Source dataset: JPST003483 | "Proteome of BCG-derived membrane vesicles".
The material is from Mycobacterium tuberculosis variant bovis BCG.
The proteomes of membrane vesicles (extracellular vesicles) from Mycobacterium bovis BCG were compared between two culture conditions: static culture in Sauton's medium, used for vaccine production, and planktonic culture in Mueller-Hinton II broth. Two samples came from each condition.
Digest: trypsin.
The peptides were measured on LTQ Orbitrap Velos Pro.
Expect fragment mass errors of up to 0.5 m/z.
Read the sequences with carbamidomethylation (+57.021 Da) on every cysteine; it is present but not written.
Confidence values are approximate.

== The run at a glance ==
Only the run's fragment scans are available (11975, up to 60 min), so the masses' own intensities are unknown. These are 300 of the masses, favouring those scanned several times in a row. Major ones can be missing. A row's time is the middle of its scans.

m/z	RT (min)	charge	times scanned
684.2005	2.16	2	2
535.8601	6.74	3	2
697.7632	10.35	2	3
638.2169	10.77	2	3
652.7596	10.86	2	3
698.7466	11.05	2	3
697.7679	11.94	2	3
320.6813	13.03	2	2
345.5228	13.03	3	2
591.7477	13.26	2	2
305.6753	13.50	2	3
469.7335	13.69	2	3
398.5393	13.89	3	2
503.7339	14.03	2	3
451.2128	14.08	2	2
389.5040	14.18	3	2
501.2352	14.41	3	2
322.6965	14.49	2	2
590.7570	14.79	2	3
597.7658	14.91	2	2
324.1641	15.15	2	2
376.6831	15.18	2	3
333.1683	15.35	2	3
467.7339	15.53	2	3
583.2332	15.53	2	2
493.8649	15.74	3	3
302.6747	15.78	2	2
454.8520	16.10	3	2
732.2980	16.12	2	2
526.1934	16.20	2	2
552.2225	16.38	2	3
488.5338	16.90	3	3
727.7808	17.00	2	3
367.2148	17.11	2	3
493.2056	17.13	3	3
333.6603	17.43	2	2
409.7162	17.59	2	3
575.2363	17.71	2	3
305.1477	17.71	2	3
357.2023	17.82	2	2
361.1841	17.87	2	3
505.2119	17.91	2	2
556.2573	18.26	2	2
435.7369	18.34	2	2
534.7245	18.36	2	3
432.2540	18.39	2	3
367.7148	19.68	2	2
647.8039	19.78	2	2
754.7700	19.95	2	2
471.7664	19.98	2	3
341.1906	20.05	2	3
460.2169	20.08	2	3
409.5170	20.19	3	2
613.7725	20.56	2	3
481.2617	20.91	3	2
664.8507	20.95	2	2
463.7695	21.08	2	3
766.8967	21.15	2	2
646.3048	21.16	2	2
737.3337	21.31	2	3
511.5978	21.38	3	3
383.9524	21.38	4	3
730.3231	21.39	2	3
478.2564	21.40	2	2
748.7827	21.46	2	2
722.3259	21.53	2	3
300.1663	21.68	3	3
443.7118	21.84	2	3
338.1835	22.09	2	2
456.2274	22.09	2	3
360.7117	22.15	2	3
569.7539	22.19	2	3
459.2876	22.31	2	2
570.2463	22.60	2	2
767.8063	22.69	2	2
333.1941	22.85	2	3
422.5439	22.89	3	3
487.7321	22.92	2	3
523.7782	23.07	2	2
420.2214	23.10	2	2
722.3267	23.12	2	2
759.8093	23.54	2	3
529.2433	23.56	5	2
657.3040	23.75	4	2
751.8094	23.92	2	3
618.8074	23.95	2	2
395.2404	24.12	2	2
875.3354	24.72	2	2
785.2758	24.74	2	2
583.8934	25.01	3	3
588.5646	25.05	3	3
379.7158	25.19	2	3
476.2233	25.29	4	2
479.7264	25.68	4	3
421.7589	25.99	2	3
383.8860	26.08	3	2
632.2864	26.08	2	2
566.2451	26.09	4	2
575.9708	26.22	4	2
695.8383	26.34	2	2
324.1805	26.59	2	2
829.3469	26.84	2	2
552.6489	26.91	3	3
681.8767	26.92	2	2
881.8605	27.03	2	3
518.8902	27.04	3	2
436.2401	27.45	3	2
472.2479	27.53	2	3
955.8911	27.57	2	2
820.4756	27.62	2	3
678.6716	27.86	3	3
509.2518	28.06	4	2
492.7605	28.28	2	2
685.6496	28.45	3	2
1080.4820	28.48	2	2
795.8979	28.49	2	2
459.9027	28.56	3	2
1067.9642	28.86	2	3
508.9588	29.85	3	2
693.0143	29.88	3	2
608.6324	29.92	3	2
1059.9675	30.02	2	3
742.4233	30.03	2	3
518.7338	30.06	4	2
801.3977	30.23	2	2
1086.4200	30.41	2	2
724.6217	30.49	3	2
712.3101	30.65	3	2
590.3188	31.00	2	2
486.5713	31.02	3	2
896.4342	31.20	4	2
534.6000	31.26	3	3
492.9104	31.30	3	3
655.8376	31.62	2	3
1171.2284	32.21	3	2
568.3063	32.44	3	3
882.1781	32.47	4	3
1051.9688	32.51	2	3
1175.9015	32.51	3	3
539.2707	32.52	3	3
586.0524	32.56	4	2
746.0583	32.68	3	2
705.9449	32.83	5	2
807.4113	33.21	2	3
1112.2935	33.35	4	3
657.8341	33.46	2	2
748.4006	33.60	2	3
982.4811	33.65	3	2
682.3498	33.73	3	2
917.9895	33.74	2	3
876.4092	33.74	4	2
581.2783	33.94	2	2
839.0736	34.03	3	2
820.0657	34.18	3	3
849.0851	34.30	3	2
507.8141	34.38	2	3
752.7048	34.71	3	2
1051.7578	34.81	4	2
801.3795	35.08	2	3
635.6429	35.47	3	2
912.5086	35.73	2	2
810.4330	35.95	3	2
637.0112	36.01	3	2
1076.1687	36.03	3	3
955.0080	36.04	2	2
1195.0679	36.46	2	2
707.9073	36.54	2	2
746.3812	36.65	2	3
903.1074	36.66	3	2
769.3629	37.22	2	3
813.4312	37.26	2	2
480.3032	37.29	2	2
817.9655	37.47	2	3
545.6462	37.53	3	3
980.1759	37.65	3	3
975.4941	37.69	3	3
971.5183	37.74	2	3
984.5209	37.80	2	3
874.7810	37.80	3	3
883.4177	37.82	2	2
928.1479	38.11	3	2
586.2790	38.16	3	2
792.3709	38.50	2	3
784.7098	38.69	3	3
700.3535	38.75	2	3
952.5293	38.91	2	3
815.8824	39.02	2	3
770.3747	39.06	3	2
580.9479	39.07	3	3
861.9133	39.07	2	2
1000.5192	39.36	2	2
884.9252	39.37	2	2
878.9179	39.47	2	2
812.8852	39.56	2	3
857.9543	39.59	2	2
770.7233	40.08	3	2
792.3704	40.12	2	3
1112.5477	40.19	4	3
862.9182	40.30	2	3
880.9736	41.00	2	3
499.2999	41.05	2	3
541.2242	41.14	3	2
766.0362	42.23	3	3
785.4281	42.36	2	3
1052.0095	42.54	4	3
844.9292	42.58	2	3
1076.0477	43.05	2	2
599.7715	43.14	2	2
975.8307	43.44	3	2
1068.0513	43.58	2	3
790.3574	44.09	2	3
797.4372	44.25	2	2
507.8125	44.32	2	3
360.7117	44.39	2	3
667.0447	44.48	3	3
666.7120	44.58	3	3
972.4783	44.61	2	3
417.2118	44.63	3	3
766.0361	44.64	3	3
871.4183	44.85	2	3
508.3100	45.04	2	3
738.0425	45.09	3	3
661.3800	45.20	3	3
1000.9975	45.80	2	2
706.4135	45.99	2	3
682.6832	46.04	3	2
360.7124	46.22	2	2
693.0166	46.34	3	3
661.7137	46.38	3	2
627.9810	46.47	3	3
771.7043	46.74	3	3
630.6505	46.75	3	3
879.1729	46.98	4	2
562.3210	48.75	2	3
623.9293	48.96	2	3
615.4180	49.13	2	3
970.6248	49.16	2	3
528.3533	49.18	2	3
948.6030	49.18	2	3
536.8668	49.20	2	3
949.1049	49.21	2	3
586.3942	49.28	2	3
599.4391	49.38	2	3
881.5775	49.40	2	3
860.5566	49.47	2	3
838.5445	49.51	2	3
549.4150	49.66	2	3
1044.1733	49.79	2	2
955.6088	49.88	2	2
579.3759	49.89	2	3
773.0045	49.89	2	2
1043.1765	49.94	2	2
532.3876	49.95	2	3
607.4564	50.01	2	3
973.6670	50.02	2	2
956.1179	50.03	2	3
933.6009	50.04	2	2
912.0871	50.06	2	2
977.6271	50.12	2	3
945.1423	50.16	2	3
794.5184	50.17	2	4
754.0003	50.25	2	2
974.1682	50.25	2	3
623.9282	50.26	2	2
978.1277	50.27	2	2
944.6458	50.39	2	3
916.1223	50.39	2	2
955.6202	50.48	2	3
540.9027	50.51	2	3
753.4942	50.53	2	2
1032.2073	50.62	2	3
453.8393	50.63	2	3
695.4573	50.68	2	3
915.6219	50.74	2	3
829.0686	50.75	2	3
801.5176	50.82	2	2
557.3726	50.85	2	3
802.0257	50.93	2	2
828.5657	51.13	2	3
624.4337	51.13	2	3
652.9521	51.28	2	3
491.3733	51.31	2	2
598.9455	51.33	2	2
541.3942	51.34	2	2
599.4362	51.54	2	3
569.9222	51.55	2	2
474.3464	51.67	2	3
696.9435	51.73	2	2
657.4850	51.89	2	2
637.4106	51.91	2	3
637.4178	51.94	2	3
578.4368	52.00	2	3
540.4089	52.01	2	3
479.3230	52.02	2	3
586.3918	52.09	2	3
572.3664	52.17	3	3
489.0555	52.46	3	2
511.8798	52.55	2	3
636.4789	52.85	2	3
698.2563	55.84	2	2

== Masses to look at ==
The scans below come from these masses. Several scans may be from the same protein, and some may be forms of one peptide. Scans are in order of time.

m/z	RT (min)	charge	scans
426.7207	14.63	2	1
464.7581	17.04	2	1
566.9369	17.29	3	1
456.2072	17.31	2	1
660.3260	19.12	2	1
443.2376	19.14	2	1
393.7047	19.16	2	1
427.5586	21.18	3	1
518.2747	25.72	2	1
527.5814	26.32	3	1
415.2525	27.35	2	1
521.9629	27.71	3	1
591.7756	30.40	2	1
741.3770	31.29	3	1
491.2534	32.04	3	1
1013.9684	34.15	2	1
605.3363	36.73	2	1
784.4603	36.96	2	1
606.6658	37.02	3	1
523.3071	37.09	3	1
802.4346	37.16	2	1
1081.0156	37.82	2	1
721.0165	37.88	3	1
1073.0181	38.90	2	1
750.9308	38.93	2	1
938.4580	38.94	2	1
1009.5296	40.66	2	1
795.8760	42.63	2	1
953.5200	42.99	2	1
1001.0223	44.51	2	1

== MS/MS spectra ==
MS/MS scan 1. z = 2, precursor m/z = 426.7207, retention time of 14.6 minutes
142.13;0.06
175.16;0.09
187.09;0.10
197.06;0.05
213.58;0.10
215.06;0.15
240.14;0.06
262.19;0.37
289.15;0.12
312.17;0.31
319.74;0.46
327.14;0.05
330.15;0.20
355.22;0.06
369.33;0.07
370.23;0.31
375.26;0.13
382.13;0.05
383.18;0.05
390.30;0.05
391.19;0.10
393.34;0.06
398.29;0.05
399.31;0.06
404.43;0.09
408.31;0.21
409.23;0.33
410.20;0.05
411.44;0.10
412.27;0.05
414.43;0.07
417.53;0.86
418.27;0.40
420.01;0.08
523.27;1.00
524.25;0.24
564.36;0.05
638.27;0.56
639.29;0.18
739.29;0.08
Peaks accounted for:
- 175.16: y1 +R
- 289.15: y2 +N
- 523.27: y4 +PH
- 262.19: y4(2+)
- 638.27: y5 +D
- 319.74: y5(2+)
- 739.29: y6 +T
- 370.23: y6(2+)
- 215.06: b2 +LT
- 330.15: b3 +D
- 564.36: b5 +PH
- 197.06: b2-18
- 312.17: b3-18
- 187.09: a2
- 399.31: a4
- 409.23: b4-18 or y3-17
- 417.53: prec-18(2+)
- 524.25: y4 13C
- 639.29: y5 13C
Top candidate: LTDPHNR (confidence 75%)
From: Endolytic murein transglycosylase (yceG, A0A045JJR1), if the peptide is right

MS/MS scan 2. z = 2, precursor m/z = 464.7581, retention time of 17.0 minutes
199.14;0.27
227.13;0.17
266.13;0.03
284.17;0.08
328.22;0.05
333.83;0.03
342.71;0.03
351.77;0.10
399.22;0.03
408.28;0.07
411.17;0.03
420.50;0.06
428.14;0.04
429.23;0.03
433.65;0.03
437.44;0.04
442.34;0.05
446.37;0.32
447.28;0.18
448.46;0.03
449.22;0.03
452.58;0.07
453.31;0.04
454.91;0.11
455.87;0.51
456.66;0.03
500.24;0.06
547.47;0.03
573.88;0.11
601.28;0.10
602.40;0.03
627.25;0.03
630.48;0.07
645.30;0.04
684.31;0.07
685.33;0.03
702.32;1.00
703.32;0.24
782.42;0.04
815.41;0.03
Peaks accounted for:
- 284.17: y2 +HK
- 399.22: y3 +D
- 500.24: y4 +T
- 601.28: y5 +T
- 702.32: y6 +T
- 351.77: y6(2+)
- 815.41: y7 +I
- 408.28: y7(2+)
- 227.13: b2 +LI
- 328.22: b3 +T
- 429.23: b4 +T
- 645.30: b6 +TD
- 782.42: b7 +H
- 266.13: y2-18
- 684.31: y6-18
- 411.17: b4-18
- 627.25: b6-18
- 199.14: a2
- 455.87: prec-18(2+)
- 602.40: y5 13C
- 703.32: y6 13C
Top candidate: LITTTDHK (confidence 99%)
From: Probable cytochrome c oxidase subunit 1 (ctaD, P9WP71)

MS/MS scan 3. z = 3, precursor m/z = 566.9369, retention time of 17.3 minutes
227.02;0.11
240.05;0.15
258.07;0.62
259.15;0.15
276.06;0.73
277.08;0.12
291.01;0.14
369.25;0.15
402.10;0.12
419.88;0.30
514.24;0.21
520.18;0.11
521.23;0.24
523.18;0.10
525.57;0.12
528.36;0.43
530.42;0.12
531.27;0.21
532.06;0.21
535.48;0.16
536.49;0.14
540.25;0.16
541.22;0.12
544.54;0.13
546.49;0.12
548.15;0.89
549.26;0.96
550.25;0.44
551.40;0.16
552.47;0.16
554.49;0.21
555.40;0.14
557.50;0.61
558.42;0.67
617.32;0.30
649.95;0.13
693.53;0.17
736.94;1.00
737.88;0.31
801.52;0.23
Peaks accounted for:
- 369.25: y3 +PPR
- 419.88: y7(2+)
- 514.24: y9(2+) +TS
- 649.95: y12(2+) +GSQ
- 693.53: y13(2+) +S
- 736.94: y14(2+) +S
- 801.52: y15(2+) +E
- 227.02: b2 +PE
- 528.36: b11-18(2+)
Top candidate: PESSGSQTSPDEKPPR (confidence 90%)
From: Possible protease IV SppA (Endopeptidase IV) (Signal peptide peptidase) (sppA, P95072)

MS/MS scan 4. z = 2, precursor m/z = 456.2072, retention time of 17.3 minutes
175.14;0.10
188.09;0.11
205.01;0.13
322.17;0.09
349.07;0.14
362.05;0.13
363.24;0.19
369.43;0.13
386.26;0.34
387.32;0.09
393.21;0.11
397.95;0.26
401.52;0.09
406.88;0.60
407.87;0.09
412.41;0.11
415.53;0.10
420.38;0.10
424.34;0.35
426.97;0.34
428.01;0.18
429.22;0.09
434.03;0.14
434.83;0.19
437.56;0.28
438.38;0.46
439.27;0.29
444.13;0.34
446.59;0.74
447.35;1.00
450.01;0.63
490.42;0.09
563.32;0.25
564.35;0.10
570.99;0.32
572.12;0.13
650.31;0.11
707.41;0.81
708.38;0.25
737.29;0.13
Peaks accounted for:
- 175.14: y1 +R
- 322.17: y2 +M(+15.99)
- 393.21: y3 +A
- 450.01: y4 +G
- 563.32: y5 +L
- 650.31: y6 +S
- 707.41: y7 +G
- 205.01: b2 +GM(+15.99)
- 349.07: b4 +GS
- 737.29: b8
- 444.13: b5-18
- 447.35: prec-18(2+)
- 564.35: y5 13C
- 708.38: y7 13C
Top candidate: GM(+15.99)GSLGAM(+15.99)R (confidence 99%)
From: Inosine-5'-monophosphate dehydrogenase (guaB, P9WKI7)

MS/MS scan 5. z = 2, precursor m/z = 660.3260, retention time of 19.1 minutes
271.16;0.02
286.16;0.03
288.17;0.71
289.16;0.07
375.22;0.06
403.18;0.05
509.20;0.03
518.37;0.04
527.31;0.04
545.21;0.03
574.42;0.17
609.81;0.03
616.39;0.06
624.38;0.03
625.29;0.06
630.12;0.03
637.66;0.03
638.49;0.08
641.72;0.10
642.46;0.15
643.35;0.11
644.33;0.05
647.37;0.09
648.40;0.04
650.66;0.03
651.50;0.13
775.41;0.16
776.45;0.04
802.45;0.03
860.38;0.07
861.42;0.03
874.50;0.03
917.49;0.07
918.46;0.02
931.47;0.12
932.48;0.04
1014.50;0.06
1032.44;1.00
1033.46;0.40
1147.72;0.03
Peaks accounted for:
- 288.17: y2 +IR
- 403.18: y3 +D
- 518.37: y4 +D
- 647.37: y5 +E
- 775.41: y6 +K
- 874.50: y7 +V
- 931.47: y8 +G
- 574.42: y10(2+) +SE
- 609.81: y11(2+) +A
- 545.21: b6
- 802.45: b8 +KE
- 917.49: b9 +D
- 1032.44: b10 +D
- 271.16: y2-17
- 527.31: b6-18
- 1014.50: b10-18
- 651.50: prec-18(2+)
- 648.40: y5 13C
- 776.45: y6 13C
- 918.46: b9 13C
- 932.48: y8 13C
- 1033.46: b10 13C
Top candidate: TASEGVKEDDIR (confidence 99%)
From: Ribonuclease E (rne, P71905)

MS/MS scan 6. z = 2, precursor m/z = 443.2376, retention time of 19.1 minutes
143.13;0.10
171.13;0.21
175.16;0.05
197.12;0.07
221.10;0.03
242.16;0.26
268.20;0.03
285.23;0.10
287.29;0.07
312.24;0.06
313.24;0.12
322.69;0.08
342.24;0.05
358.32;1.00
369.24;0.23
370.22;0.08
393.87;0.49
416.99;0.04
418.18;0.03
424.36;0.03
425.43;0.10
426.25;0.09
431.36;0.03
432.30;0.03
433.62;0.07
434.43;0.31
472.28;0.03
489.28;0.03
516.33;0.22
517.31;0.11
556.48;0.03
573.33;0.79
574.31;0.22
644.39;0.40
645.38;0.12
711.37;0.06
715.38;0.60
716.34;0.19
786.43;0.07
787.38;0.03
Peaks accounted for:
- 175.16: y1 +R
- 312.24: y2 +H
- 369.24: y3 +G
- 516.33: y4 +F
- 573.33: y5 +G
- 287.29: y5(2+)
- 644.39: y6 +A
- 322.69: y6(2+)
- 715.38: y7 +A
- 358.32: y7(2+)
- 786.43: y8 +A
- 393.87: y8(2+)
- 171.13: b2 +VA
- 242.16: b3 +A
- 313.24: b4 +A
- 370.22: b5 +G
- 517.31: b6 +F
- 711.37: b8 +GH
- 143.13: a2
- 285.23: a4
- 342.24: a5
- 489.28: a6
- 434.43: prec-18(2+)
- 645.38: y6 13C
- 716.34: y7 13C
- 787.38: y8 13C
Top candidate: VAAAGFGHR (confidence 99%)
From: Tuberculostearic acid methyltransferase UfaA1 (ufaA1, O53732)

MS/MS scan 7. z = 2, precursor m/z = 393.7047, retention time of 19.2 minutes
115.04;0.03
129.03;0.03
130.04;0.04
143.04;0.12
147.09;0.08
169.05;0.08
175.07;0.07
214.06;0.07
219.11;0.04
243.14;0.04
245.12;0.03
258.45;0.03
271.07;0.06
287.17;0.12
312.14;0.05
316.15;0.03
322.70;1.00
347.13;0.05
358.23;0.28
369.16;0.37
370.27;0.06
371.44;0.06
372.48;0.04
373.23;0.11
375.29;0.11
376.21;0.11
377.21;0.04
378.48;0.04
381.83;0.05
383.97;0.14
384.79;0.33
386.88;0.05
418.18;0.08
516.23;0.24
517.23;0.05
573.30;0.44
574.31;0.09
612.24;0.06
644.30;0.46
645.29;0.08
Compared with scan 6, the neutral mass is about 99.07 Da lighter. Shared peaks include scan 6's y2, y3, y4, y5, y5(2+), y6, y6(2+) and y7(2+). Shifted by that mass: that scan's b3 to 143.04 (b2 here), b4 to 214.06 (b3 here), b5 to 271.07 (b4 here), b6 to 418.18 (b5 here), b8 to 612.24 (b7 here).
Peaks accounted for:
- 175.07: y1 +R
- 312.14: y2 +H
- 369.16: y3 +G
- 516.23: y4 +F
- 573.30: y5 +G
- 287.17: y5(2+)
- 644.30: y6 +A
- 322.70: y6(2+)
- 358.23: y7(2+) +A
- 143.04: b2 +AA
- 214.06: b3 +A
- 271.07: b4 +G
- 418.18: b5 +F
- 612.24: b7 +GH
- 115.04: a2
- 243.14: a4
- 384.79: prec-18(2+)
- 370.27: y3 13C
- 517.23: y4 13C
- 574.31: y5 13C
- 645.29: y6 13C
Top candidate: AAAGFGHR (confidence 99%)
From: Tuberculostearic acid methyltransferase UfaA1 (ufaA1, O53732)

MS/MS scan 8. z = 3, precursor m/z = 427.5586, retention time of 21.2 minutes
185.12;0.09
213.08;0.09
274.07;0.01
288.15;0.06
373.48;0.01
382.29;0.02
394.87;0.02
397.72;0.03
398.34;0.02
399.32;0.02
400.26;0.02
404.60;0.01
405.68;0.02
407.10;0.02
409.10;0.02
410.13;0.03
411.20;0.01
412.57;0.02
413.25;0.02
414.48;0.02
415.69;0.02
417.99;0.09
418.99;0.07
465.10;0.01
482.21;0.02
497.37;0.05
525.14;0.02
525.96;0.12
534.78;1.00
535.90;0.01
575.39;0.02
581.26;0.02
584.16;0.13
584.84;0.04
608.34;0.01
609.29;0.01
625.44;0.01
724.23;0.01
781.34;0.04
Peaks accounted for: -
Top candidate: none found

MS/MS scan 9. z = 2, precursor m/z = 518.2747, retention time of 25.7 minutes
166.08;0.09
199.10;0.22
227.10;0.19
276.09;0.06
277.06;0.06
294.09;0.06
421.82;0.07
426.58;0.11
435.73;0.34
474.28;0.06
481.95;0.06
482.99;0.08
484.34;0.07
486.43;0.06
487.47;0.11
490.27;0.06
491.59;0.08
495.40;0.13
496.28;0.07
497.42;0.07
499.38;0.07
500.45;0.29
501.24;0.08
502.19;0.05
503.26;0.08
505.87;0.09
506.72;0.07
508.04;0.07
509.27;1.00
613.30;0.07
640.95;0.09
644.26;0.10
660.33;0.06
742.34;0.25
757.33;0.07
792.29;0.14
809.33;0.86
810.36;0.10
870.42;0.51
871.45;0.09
Peaks accounted for:
- 166.08: y1 +F
- 294.09: y2 +Q
- 809.33: y6
- 227.10: b2 +II
- 484.34: b4 +TR
- 613.30: b5 +E
- 742.34: b6 +E
- 870.42: b7 +Q
- 435.73: b7(2+)
- 276.09: y2-18
- 277.06: y2-17
- 792.29: y6-17
- 199.10: a2
- 509.27: prec-18(2+)
- 810.36: y6 13C
- 871.45: b7 13C
Top candidate: IITREEQF (confidence 99%)
From: Large ribosomal subunit protein uL16 (rplP, P9WHD5)

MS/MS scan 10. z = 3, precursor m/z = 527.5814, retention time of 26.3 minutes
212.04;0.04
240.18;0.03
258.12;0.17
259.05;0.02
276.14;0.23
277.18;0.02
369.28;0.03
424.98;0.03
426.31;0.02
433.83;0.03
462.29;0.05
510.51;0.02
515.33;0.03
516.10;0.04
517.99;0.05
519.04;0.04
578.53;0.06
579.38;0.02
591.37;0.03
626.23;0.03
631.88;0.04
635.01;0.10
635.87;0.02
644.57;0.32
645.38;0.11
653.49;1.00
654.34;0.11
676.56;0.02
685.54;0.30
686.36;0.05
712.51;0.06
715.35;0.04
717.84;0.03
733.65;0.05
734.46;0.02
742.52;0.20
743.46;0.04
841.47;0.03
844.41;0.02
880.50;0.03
Peaks accounted for: -
Top candidate: no reliable match

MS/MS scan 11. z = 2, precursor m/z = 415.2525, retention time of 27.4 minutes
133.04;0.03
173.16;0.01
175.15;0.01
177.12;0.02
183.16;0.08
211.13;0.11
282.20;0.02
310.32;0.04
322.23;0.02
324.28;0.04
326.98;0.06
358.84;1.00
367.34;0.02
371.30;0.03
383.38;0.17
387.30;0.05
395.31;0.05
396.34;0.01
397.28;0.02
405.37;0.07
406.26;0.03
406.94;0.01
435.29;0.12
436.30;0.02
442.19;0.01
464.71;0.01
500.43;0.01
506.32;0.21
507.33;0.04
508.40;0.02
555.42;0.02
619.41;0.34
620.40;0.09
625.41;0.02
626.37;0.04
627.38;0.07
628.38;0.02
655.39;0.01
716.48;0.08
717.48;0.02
Peaks accounted for:
- 175.15: y1 +R
- 322.23: y2 +M(+15.99)
- 435.29: y3 +I
- 506.32: y4 +A
- 619.41: y5 +L
- 310.32: y5(2+)
- 716.48: y6 +P
- 358.84: y6(2+)
- 211.13: b2 +LP
- 324.28: b3 +L
- 395.31: b4 +A
- 655.39: b6 +IM(+15.99)
- 183.16: a2
- 367.34: a4
- 396.34: b4 13C
- 436.30: y3 13C
- 507.33: y4 13C
- 620.40: y5 13C
- 717.48: y6 13C
Top candidate: LPLAIM(+15.99)R (confidence 99%)
From: Putative amidase AmiC (amiC, P9WQ95)

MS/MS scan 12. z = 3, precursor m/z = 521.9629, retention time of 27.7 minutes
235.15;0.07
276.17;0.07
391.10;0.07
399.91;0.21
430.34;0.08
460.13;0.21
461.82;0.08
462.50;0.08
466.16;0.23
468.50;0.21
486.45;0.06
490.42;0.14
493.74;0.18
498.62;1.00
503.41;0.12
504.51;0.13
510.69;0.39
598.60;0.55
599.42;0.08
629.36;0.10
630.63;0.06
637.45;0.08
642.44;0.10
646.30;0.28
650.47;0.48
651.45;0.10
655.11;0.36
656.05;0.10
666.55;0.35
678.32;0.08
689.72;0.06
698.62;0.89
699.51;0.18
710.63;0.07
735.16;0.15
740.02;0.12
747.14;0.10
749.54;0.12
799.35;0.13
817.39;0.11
Peaks accounted for:
- 430.34: y4
- 642.44: y6 +PD
- 399.91: y7(2+) +R
- 468.50: y8(2+) +H
- 598.60: y10(2+) +FI
- 655.11: y11(2+) +L
- 698.62: y12(2+) +S
- 466.16: y12(3+)
- 747.14: y13(2+) +P
- 498.62: y13(3+)
- 629.36: b6
- 461.82: b8(2+) +HR
- 510.69: b9(2+) +P
Top candidate: APSLFIHRPDALAR (confidence 99%)
From: Tuberculostearic acid methyltransferase UfaA1 (ufaA1, O53732)

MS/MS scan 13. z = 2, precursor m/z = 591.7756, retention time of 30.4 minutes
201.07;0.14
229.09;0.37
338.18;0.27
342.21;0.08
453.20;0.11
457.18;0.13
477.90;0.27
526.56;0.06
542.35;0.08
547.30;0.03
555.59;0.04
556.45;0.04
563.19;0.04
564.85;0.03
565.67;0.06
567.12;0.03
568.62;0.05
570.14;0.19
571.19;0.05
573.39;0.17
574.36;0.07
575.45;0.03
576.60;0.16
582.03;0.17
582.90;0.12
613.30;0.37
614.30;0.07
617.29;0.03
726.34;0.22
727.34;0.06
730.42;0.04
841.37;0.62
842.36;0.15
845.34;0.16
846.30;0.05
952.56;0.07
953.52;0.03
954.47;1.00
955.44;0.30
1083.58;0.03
Peaks accounted for:
- 338.18: y2 +YR
- 453.20: y3 +D
- 613.30: y4 +C
- 726.34: y5 +L
- 841.37: y6 +D
- 954.47: y7 +I
- 477.90: y7(2+)
- 1083.58: y8 +E
- 229.09: b2 +VE
- 342.21: b3 +I
- 457.18: b4 +D
- 730.42: b6 +LC
- 845.34: b7 +D
- 201.07: a2
- 614.30: y4 13C
- 727.34: y5 13C
- 842.36: y6 13C
- 846.30: b7 13C
- 955.44: y7 13C
Top candidate: VEIDLCDYR (confidence 99%)
From: Tuberculostearic acid methyltransferase UfaA1 (ufaA1, O53732)

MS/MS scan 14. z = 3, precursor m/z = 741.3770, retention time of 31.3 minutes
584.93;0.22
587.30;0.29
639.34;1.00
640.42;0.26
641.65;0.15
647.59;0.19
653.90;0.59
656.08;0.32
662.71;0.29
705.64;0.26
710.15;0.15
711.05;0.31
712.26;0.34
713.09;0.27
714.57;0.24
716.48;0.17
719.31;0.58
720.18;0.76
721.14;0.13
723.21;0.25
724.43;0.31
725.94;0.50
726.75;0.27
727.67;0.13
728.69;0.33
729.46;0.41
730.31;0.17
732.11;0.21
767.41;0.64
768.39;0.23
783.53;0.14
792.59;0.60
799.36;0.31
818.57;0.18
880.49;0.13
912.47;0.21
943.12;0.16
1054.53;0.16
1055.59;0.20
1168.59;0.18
Peaks accounted for:
- 639.34: y5
- 767.41: y6 +Q
- 880.49: y7 +I
- 1054.53: y9 +SS
- 712.26: b7
- 1055.59: b11
- 1168.59: b12 +I
- 728.69: b15(2+) +SSI
- 792.59: b16(2+) +Q
- 943.12: b19(2+) +PGF
- 783.53: b16-18(2+)
- 640.42: y5 13C
- 768.39: y6 13C
Top candidate: AFVDAAHGNTAISSIQPGFYR (confidence 90%)
From: Endolytic murein transglycosylase (yceG, A0A045JJR1)

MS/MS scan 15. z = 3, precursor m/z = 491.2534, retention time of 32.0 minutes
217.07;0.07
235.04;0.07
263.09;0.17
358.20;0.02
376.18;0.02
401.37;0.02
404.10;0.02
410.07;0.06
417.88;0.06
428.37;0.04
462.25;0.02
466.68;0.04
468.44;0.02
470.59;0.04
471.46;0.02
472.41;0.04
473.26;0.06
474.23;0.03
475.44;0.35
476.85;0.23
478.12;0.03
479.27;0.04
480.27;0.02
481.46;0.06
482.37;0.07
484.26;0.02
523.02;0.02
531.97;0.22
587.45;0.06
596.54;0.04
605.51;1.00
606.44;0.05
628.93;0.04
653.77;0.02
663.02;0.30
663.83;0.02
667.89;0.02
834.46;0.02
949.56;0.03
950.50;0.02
Peaks accounted for: -
Top candidate: not identified

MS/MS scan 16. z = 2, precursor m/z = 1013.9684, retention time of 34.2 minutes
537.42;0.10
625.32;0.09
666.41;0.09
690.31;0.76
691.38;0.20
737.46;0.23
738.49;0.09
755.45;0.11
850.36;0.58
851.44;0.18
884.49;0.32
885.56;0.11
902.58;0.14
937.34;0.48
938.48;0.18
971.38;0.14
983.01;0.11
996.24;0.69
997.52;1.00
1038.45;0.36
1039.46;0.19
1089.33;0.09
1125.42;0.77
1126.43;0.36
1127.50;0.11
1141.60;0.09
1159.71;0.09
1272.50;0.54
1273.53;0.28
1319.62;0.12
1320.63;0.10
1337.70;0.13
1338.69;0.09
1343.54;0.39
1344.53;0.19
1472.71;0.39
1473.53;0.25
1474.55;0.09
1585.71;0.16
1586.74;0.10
Peaks accounted for:
- 690.31: y6
- 850.36: y7 +C
- 937.34: y8 +S
- 1038.45: y9 +T
- 1125.42: y10 +S
- 1272.50: y11 +F
- 1343.54: y12 +A
- 1472.71: y13 +E
- 1585.71: y14 +I
- 755.45: b8
- 902.58: b9 +F
- 1337.70: b13
- 537.42: b6-18
- 666.41: b7-18
- 737.46: b8-18
- 884.49: b9-18
- 1159.71: b12-18
- 1319.62: b13-18
- 691.38: y6 13C
- 738.49: b8-18 13C
- 851.44: y7 13C
- 885.56: b9-18 13C
- 938.48: y8 13C
- 1039.46: y9 13C
- 1126.43: y10 13C
- 1273.53: y11 13C
- 1320.63: b13-18 13C
- 1338.69: b13 13C
- 1344.53: y12 13C
- 1473.53: y13 13C
- 1586.74: y14 13C
Top candidate: LGTGLIEAFSTSCPNCSGR (confidence 99%)
From: Ribonuclease E (rne, P71905)

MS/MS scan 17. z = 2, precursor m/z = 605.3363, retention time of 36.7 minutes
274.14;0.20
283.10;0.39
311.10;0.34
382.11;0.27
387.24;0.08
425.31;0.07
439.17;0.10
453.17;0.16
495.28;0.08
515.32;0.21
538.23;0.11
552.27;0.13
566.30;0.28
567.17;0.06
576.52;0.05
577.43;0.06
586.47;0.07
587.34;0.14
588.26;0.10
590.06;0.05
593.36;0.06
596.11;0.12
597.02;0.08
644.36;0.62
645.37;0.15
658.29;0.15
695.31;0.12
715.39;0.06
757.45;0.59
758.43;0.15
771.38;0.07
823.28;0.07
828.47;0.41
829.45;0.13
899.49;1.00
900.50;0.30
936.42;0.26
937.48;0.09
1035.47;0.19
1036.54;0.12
Peaks accounted for:
- 274.14: y2 +VR
- 387.24: y3 +L
- 515.32: y4 +Q
- 644.36: y5 +E
- 757.45: y6 +L
- 828.47: y7 +A
- 899.49: y8 +A
- 311.10: b2 +YF
- 382.11: b3 +A
- 453.17: b4 +A
- 566.30: b5 +L
- 695.31: b6 +E
- 823.28: b7 +Q
- 936.42: b8 +L
- 1035.47: b9 +V
- 283.10: a2
- 425.31: a4
- 538.23: a5
- 596.11: prec-18(2+)
- 567.17: b5 13C
- 645.37: y5 13C
- 758.43: y6 13C
- 829.45: y7 13C
- 900.50: y8 13C
- 937.48: b8 13C
- 1036.54: b9 13C
Top candidate: YFAALEQLVR (confidence 99%)
From: Tuberculostearic acid methyltransferase UfaA1 (ufaA1, O53732)

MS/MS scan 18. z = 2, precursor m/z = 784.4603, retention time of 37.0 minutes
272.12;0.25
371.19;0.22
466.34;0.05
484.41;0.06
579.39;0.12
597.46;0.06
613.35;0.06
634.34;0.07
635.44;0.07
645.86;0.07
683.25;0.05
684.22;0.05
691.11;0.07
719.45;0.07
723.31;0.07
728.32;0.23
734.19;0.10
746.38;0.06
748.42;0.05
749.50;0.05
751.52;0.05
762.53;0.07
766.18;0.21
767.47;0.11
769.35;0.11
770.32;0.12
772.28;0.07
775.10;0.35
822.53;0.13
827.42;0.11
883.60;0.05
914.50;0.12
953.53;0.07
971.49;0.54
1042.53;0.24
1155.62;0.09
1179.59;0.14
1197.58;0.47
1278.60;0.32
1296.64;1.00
Peaks accounted for:
- 272.12: y2 +PR
- 371.19: y3 +V
- 484.41: y4 +L
- 613.35: y5 +E
- 728.32: y6 +D
- 827.42: y7 +V
- 914.50: y8 +S
- 971.49: y9 +G
- 1042.53: y10 +A
- 1155.62: y11 +L
- 597.46: b6
- 1197.58: b12
- 1296.64: b13 +V
- 466.34: y4-18
- 953.53: y9-18
- 579.39: b6-18
- 723.31: b8-18
- 822.53: b9-18
- 1179.59: b12-18
- 1278.60: b13-18
- 775.10: prec-18(2+)
Top candidate: VLTVLAGSVDELVPR (confidence 99%)
From: Tuberculostearic acid methyltransferase UfaA1 (ufaA1, O53732)

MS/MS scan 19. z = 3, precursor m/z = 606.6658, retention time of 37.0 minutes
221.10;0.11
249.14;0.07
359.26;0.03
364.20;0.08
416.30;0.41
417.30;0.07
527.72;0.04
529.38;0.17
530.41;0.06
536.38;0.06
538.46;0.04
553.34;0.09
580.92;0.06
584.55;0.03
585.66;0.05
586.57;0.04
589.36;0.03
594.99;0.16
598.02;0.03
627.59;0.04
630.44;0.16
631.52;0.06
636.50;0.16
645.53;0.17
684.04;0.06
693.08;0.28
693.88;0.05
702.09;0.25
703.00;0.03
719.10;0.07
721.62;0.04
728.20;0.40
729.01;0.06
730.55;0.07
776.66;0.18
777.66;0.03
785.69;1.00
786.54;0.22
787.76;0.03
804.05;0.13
Peaks accounted for:
- 359.26: y3 +LAR
- 416.30: y4 +G
- 529.38: y5 +L
- 630.44: y6 +T
- 728.20: y13(2+)
- 785.69: y14(2+) +D
- 249.14: b2 +TF
- 364.20: b3 +D
- 538.46: b9(2+)
- 594.99: b10(2+) +L
- 645.53: b11(2+) +T
- 702.09: b12(2+) +L
- 730.55: b13(2+) +G
- 776.66: y14-18(2+)
- 636.50: b11-18(2+)
- 693.08: b12-18(2+)
- 221.10: a2
- 417.30: y4 13C
- 530.41: y5 13C
- 631.52: y6 13C
Top candidate: TFDPTRLDELTLGLAR (confidence 99%)
From: Putative amidase AmiC (amiC, P9WQ95)

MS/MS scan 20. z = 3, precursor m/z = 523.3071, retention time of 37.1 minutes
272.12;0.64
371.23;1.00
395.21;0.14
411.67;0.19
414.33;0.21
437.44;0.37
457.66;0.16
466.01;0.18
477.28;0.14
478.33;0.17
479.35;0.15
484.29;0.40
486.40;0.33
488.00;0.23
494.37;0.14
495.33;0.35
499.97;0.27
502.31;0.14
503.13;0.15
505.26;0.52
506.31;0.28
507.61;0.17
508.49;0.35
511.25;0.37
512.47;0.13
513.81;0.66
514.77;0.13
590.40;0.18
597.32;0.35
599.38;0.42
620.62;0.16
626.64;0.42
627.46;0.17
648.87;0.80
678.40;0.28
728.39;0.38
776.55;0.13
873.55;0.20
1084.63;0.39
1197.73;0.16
Same neutral mass as scan 18, at another charge and at about the same time. Recurring here: scan 18's b6, b12, y2, y3, y4 and y6.
Peaks accounted for:
- 272.12: y2 +PR
- 371.23: y3 +V
- 484.29: y4 +L
- 728.39: y6 +DE
- 414.33: y7(2+) +V
- 457.66: y8(2+) +S
- 486.40: y9(2+) +G
- 678.40: y13(2+)
- 597.32: b6
- 478.33: b10(2+)
- 1084.63: b11 +E
- 1197.73: b12 +L
- 599.38: b12(2+)
- 648.87: b13(2+) +V
- 477.28: y9-18(2+)
- 395.21: b4-18
- 411.67: b9-18(2+)
- 590.40: b12-18(2+)
Top candidate: VLTVLAGSVDELVPR (confidence 99%)
From: Tuberculostearic acid methyltransferase UfaA1 (ufaA1, O53732)

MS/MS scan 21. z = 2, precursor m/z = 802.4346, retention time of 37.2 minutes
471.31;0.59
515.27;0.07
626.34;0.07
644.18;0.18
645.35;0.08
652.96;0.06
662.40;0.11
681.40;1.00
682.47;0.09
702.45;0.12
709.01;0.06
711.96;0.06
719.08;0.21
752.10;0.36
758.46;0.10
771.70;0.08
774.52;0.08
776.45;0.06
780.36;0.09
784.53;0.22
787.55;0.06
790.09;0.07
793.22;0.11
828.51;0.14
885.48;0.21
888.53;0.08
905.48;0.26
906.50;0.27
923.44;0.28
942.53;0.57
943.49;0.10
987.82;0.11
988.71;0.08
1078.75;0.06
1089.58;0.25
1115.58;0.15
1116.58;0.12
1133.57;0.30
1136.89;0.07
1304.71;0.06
Peaks accounted for:
- 471.31: y5
- 681.40: y7 +PL
- 828.51: y8 +F
- 885.48: y9 +G
- 942.53: y10 +G
- 1089.58: y11 +F
- 1304.71: y13 +NT
- 652.96: y13(2+)
- 515.27: b5
- 662.40: b6 +F
- 776.45: b8 +GG
- 923.44: b9 +F
- 1133.57: b11 +PL
- 758.46: b8-18
- 905.48: b9-18
- 906.50: b9-17
- 1115.58: b11-18
- 702.45: y14(2+) or b7-17
- 682.47: y7 13C
- 943.49: y10 13C
Top candidate: SLVNTFGGFPLPGAAR (confidence 99%)
From: Alpha/beta fold family hydrolase (cpo_2, A0A0E8UQN5)

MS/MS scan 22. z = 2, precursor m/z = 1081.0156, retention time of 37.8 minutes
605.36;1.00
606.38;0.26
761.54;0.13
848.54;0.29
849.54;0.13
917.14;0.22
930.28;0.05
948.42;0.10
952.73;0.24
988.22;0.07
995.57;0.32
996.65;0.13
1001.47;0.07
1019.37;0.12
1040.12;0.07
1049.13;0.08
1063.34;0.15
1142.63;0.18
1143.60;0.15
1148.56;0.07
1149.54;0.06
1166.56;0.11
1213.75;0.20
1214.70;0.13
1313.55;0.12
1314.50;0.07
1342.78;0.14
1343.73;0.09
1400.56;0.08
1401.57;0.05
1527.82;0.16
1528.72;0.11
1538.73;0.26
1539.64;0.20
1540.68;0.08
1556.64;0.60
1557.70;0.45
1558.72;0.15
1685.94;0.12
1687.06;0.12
Peaks accounted for:
- 605.36: y5
- 761.54: y7 +GV
- 848.54: y8 +S
- 995.57: y9 +F
- 1142.63: y10 +F
- 1213.75: y11 +A
- 1342.78: y12 +E
- 1527.82: y14 +GQ
- 1685.94: y16 +GT
- 917.14: y17(2+) +M(+15.99)
- 952.73: y18(2+) +A
- 988.22: y19(2+) +A
- 948.42: b10
- 1019.37: b11 +A
- 1166.56: b12 +F
- 1313.55: b13 +F
- 1400.56: b14 +S
- 1556.64: b16 +GV
- 930.28: b10-18
- 1001.47: b11-18
- 1148.56: b12-18
- 1538.73: b16-18
- 606.38: y5 13C
- 849.54: y8 13C
- 996.65: y9 13C
- 1143.60: y10 13C
- 1214.70: y11 13C
- 1314.50: b13 13C
- 1343.73: y12 13C
- 1401.57: b14 13C
- 1528.72: y14 13C
- 1557.70: b16 13C
- 1687.06: y16 13C
Top candidate: DAAAM(+15.99)GTGQEAFFSGVPTFIK (confidence 99%)
From: Putative amidase AmiC (amiC, P9WQ95)

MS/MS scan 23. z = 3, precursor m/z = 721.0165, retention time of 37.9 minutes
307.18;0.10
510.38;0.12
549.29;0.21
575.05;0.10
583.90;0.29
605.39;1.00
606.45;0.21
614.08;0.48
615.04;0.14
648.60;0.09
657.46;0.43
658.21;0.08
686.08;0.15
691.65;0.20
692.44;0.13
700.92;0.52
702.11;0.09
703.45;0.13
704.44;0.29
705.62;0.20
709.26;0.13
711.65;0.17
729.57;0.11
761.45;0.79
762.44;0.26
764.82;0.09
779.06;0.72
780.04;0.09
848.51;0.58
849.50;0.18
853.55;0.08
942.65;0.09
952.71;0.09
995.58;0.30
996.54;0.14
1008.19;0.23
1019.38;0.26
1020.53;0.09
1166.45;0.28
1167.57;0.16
The same neutral mass as scan 22, at another charge and at about the same time. The peaks in common include that scan's b11, b12, y5, y7, y8, y9 and y18(2+).
Peaks accounted for:
- 605.39: y5
- 704.44: y6 +V
- 761.45: y7 +G
- 848.51: y8 +S
- 995.58: y9 +F
- 764.82: y14(2+)
- 952.71: y18(2+)
- 1019.38: b11
- 510.38: b11(2+)
- 1166.45: b12 +F
- 583.90: b12(2+)
- 657.46: b13(2+) +F
- 700.92: b14(2+) +S
- 729.57: b15(2+) +G
- 779.06: b16(2+) +V
- 1008.19: b20(2+)
- 942.65: b19-18(2+)
- 606.45: y5 13C
- 762.44: y7 13C
- 849.50: y8 13C
- 996.54: y9 13C
- 1020.53: b11 13C
- 1167.57: b12 13C
Top candidate: DAAAM(+15.99)GTGQEAFFSGVPTFIK (confidence 90%)
From: Putative amidase AmiC (amiC, P9WQ95)

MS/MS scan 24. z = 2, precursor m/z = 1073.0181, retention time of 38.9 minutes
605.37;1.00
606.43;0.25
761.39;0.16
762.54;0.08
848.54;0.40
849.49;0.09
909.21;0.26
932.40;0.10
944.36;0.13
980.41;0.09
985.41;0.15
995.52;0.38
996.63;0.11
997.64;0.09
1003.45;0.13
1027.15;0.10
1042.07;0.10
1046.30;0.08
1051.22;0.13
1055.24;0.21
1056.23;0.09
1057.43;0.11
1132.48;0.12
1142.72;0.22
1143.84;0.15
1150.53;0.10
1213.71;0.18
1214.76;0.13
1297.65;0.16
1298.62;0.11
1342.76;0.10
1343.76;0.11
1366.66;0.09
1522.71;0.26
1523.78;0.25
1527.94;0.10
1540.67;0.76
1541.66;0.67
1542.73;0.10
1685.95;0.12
Compared with scan 22, this peptide measures about 15.99 Da lighter. Shared peaks include scan 22's y7, y8, y9, y10, y11, y12, y14 and y16. Shifted by that mass: that scan's b10 to 932.40, b11 to 1003.45, b12 to 1150.53, b13 to 1297.65, b16 to 1540.67.
Peaks accounted for:
- 605.37: y5
- 761.39: y7 +GV
- 848.54: y8 +S
- 995.52: y9 +F
- 1142.72: y10 +F
- 1213.71: y11 +A
- 1342.76: y12 +E
- 1527.94: y14 +GQ
- 1685.95: y16 +GT
- 909.21: y17(2+) +M
- 932.40: b10
- 1003.45: b11 +A
- 1150.53: b12 +F
- 1297.65: b13 +F
- 1540.67: b16 +SGV
- 985.41: b11-18
- 1132.48: b12-18
- 1366.66: b14-18
- 1522.71: b16-18
- 606.43: y5 13C
- 762.54: y7 13C
- 849.49: y8 13C
- 996.63: y9 13C
- 1143.84: y10 13C
- 1214.76: y11 13C
- 1298.62: b13 13C
- 1523.78: b16-18 13C
- 1541.66: b16 13C
Top candidate: DAAAMGTGQEAFFSGVPTFIK (confidence 99%)
From: Putative amidase AmiC (amiC, P9WQ95)

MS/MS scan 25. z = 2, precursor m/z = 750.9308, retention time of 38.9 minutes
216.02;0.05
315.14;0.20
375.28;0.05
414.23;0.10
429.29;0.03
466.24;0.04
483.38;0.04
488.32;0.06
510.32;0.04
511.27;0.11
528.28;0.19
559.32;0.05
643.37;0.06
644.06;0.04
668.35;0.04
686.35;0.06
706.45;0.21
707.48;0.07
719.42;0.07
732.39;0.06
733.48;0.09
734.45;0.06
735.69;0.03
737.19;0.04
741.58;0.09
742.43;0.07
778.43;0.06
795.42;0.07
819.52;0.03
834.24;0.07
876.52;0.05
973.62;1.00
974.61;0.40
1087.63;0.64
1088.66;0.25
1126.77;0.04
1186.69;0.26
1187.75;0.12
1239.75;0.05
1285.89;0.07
Peaks accounted for:
- 375.28: y3 +ISR
- 488.32: y4 +L
- 559.32: y5 +A
- 706.45: y6 +F
- 819.52: y7 +I
- 876.52: y8 +G
- 973.62: y9 +P
- 1087.63: y10 +N
- 1186.69: y11 +V
- 1285.89: y12 +V
- 643.37: y12(2+)
- 216.02: b2 +TN
- 315.14: b3 +V
- 414.23: b4 +V
- 528.28: b5 +N
- 795.42: b8 +PGI
- 1126.77: b11 +FAL
- 1239.75: b12 +I
- 510.32: b5-18
- 511.27: b5-17
- 778.43: b8-17
- 741.58: prec-18(2+)
- 707.48: y6 13C
- 974.61: y9 13C
- 1088.66: y10 13C
- 1187.75: y11 13C
Top candidate: TNVVNPGIFALISR (confidence 99%)
From: Endolytic murein transglycosylase (yceG, A0A045JJR1)

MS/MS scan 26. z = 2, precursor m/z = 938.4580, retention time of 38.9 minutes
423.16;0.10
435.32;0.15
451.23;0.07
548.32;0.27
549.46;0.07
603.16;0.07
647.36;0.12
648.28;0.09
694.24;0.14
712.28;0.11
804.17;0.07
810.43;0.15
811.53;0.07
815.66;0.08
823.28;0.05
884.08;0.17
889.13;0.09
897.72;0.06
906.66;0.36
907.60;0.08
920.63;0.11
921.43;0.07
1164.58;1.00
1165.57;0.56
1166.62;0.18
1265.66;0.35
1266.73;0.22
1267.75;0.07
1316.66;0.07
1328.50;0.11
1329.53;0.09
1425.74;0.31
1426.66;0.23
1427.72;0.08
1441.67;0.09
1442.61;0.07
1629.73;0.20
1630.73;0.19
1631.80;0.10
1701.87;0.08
Peaks accounted for:
- 435.32: y3 +FLR
- 548.32: y4 +L
- 647.36: y5 +V
- 810.43: y6 +Y
- 1164.58: y9 +PQE
- 1265.66: y10 +T
- 1425.74: y11 +C
- 1629.73: y13 +GF
- 815.66: y13(2+)
- 889.13: y14(2+) +M(+15.99)
- 451.23: b4
- 712.28: b6 +CT
- 1328.50: b11
- 1441.67: b12 +L
- 1701.87: b14 +FL
- 694.24: b6-18
- 423.16: a4
- 549.46: y4 13C
- 811.53: y6 13C
- 1165.57: y9 13C
- 1266.73: y10 13C
- 1329.53: b11 13C
- 1426.66: y11 13C
- 1442.61: b12 13C
- 1630.73: y13 13C
Top candidate: VM(+15.99)GFCTPQEYVLFLR (confidence 99%)
From: GDP-polyphosphate phosphotransferase (ppk2, O05877)

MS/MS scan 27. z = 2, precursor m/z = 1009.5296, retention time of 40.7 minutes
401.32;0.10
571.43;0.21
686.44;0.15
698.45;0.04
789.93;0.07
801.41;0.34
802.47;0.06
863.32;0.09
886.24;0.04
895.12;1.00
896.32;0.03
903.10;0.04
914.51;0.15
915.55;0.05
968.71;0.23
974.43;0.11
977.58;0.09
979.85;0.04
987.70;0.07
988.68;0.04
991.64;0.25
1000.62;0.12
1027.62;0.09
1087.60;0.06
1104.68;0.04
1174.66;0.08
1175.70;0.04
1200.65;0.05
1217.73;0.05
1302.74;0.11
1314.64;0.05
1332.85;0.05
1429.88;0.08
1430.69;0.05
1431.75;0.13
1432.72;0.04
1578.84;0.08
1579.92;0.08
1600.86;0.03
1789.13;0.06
Peaks accounted for:
- 401.32: y3 +LLR
- 571.43: y5 +GI
- 686.44: y6 +D
- 801.41: y7 +D
- 914.51: y8 +I
- 1027.62: y9 +L
- 1174.66: y10 +M(+15.99)
- 1302.74: y11 +Q
- 1431.75: y12 +E
- 1578.84: y13 +F
- 789.93: y13(2+)
- 1789.13: y15 +PI
- 895.12: y15(2+)
- 991.64: b8
- 1104.68: b9 +L
- 1217.73: b10 +I
- 1332.85: b11 +D
- 886.24: y15-18(2+)
- 698.45: b6-18
- 974.43: b8-17
- 1087.60: b9-17
- 1200.65: b10-17
- 1314.64: b11-18
- 1600.86: b14-17
- 1000.62: prec-18(2+)
- 802.47: y7 13C
- 915.55: y8 13C
- 1175.70: y10 13C
- 1432.72: y12 13C
- 1579.92: y13 13C
Top candidate: QTPIFEQM(+15.99)LIDDGILLR (confidence 99%)
From: GDP-polyphosphate phosphotransferase (ppk2, O05877)

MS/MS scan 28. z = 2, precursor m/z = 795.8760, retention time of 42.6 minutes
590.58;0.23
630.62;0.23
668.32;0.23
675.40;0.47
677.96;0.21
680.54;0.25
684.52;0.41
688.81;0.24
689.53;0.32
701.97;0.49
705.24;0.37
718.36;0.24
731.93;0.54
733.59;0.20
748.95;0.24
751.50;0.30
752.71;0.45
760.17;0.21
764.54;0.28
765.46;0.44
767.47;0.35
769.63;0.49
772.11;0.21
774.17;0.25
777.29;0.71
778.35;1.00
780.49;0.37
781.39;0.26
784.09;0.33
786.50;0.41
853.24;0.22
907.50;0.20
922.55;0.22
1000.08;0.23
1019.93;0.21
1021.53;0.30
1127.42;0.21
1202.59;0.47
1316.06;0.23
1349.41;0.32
Peaks accounted for: -
Top candidate: unidentified

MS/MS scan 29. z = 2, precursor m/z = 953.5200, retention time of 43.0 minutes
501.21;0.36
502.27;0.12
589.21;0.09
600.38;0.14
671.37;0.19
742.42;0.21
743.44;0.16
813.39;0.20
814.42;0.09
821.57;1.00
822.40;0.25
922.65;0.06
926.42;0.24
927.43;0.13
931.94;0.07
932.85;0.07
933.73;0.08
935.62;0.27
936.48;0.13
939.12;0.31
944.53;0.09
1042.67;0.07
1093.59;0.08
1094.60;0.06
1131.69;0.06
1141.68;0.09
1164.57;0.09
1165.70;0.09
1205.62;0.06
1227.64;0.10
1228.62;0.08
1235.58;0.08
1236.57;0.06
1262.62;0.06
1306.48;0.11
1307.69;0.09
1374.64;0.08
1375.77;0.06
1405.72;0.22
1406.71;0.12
Peaks accounted for:
- 501.21: y5
- 600.38: y6 +V
- 671.37: y7 +A
- 742.42: y8 +A
- 813.39: y9 +A
- 926.42: y10 +L
- 1227.64: y13 +STL
- 1374.64: y14 +F
- 821.57: y17(2+) +PGL
- 1093.59: b10
- 1164.57: b11 +A
- 1235.58: b12 +A
- 1405.72: b14 +AV
- 944.53: prec-18(2+)
- 502.27: y5 13C
- 814.42: y9 13C
- 927.43: y10 13C
- 1094.60: b10 13C
- 1228.62: y13 13C
- 1236.57: b12 13C
- 1375.77: y14 13C
- 1406.71: b14 13C
Top candidate: YTPGLFSTLLAAAVPAADK (confidence 99%)
From: Alpha/beta hydrolase (DSJ38_16080, A0AB73YCV0)

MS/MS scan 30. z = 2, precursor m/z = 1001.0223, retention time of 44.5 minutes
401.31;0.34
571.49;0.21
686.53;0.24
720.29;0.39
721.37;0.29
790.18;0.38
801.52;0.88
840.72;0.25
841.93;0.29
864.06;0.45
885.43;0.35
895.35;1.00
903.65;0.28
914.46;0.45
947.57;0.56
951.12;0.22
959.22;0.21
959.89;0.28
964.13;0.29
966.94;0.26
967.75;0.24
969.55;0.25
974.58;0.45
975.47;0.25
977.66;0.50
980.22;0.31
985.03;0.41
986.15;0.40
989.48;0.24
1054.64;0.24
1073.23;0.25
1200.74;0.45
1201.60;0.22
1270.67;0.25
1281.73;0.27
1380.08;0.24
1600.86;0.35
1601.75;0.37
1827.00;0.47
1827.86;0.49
Relative to scan 27, the neutral mass is about 17.01 Da lighter. The peaks in common include that scan's y3, y5, y6, y7, y8, y13(2+) and y15(2+). Shifted by that mass: scan 27's b8 to 974.58, b10 to 1200.74.
Peaks accounted for:
- 401.31: y3 +LLR
- 571.49: y5 +GI
- 686.53: y6 +D
- 801.52: y7 +D
- 914.46: y8 +I
- 790.18: y13(2+)
- 895.35: y15(2+) +PI
- 974.58: b8
- 1200.74: b10 +LI
- 1600.86: b14
- 1827.00: b16 +LL
- 975.47: b8 13C
- 1201.60: b10 13C
- 1601.75: b14 13C
- 1827.86: b16 13C
Top candidate: (-17.03)-QTPIFEQM(+15.99)LIDDGILLR (confidence 99%)
From: GDP-polyphosphate phosphotransferase (ppk2, O05877)

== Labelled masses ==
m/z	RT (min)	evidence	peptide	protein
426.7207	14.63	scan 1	LTDPHNR (uncertain)	yceG, if the peptide is right
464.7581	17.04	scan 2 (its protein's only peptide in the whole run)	LITTTDHK	ctaD (rests on one peptide)
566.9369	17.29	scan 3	PESSGSQTSPDEKPPR	sppA
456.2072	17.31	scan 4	GM(+15.99)GSLGAM(+15.99)R	guaB
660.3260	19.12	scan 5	TASEGVKEDDIR	rne
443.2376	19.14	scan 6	VAAAGFGHR	ufaA1
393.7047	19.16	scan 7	AAAGFGHR	ufaA1
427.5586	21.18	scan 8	not assigned	-
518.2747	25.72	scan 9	IITREEQF	rplP
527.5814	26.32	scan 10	not assigned	-
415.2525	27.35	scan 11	LPLAIM(+15.99)R	amiC
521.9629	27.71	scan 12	APSLFIHRPDALAR	ufaA1
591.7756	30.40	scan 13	VEIDLCDYR	ufaA1
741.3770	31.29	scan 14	AFVDAAHGNTAISSIQPGFYR	yceG
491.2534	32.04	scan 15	not assigned	-
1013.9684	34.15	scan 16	LGTGLIEAFSTSCPNCSGR	rne
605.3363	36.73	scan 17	YFAALEQLVR	ufaA1
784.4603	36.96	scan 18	VLTVLAGSVDELVPR	ufaA1
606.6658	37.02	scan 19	TFDPTRLDELTLGLAR	amiC
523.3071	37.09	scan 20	VLTVLAGSVDELVPR	ufaA1
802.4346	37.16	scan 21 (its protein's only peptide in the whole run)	SLVNTFGGFPLPGAAR	Alpha/beta fold family hydrolase (A0A0E8UQN5) (rests on one peptide)
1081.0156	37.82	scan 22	DAAAM(+15.99)GTGQEAFFSGVPTFIK	amiC
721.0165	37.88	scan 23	DAAAM(+15.99)GTGQEAFFSGVPTFIK	amiC
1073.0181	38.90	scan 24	DAAAMGTGQEAFFSGVPTFIK	amiC
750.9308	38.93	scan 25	TNVVNPGIFALISR	yceG
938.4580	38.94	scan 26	VM(+15.99)GFCTPQEYVLFLR	ppk2
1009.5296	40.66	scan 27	QTPIFEQM(+15.99)LIDDGILLR	ppk2
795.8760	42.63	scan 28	not assigned	-
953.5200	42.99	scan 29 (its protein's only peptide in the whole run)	YTPGLFSTLLAAAVPAADK	Alpha/beta hydrolase (A0AB73YCV0) (rests on one peptide)
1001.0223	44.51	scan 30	(-17.03)-QTPIFEQM(+15.99)LIDDGILLR	ppk2

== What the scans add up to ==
- Scans 5 and 16: 2 peptides of Ribonuclease E (rne, P71905). These scans cover residues 502-513 and 737-755 of its 953 residues.
- Scans 6, 7, 12, 13, 17, 18 and 20: 6 peptides of Tuberculostearic acid methyltransferase UfaA1 (ufaA1, O53732). These scans cover residues 67-80, 107-121, 250-267 and 293-302 of its 427 residues.
- Scans 11, 19, 22, 23 and 24: 3 peptides of Putative amidase AmiC (amiC, P9WQ95). These scans cover residues 62-82, 330-345 and 354-360 of its 473 residues.
- Scans 14 and 25: 2 peptides of Endolytic murein transglycosylase (yceG, A0A045JJR1). These scans cover residues 112-132 and 172-185 of its 417 residues. Scan 1 may belong here too.
- Scans 26, 27 and 30: 2 peptides of GDP-polyphosphate phosphotransferase (ppk2, O05877). These scans cover residues 138-169 of its 295 residues.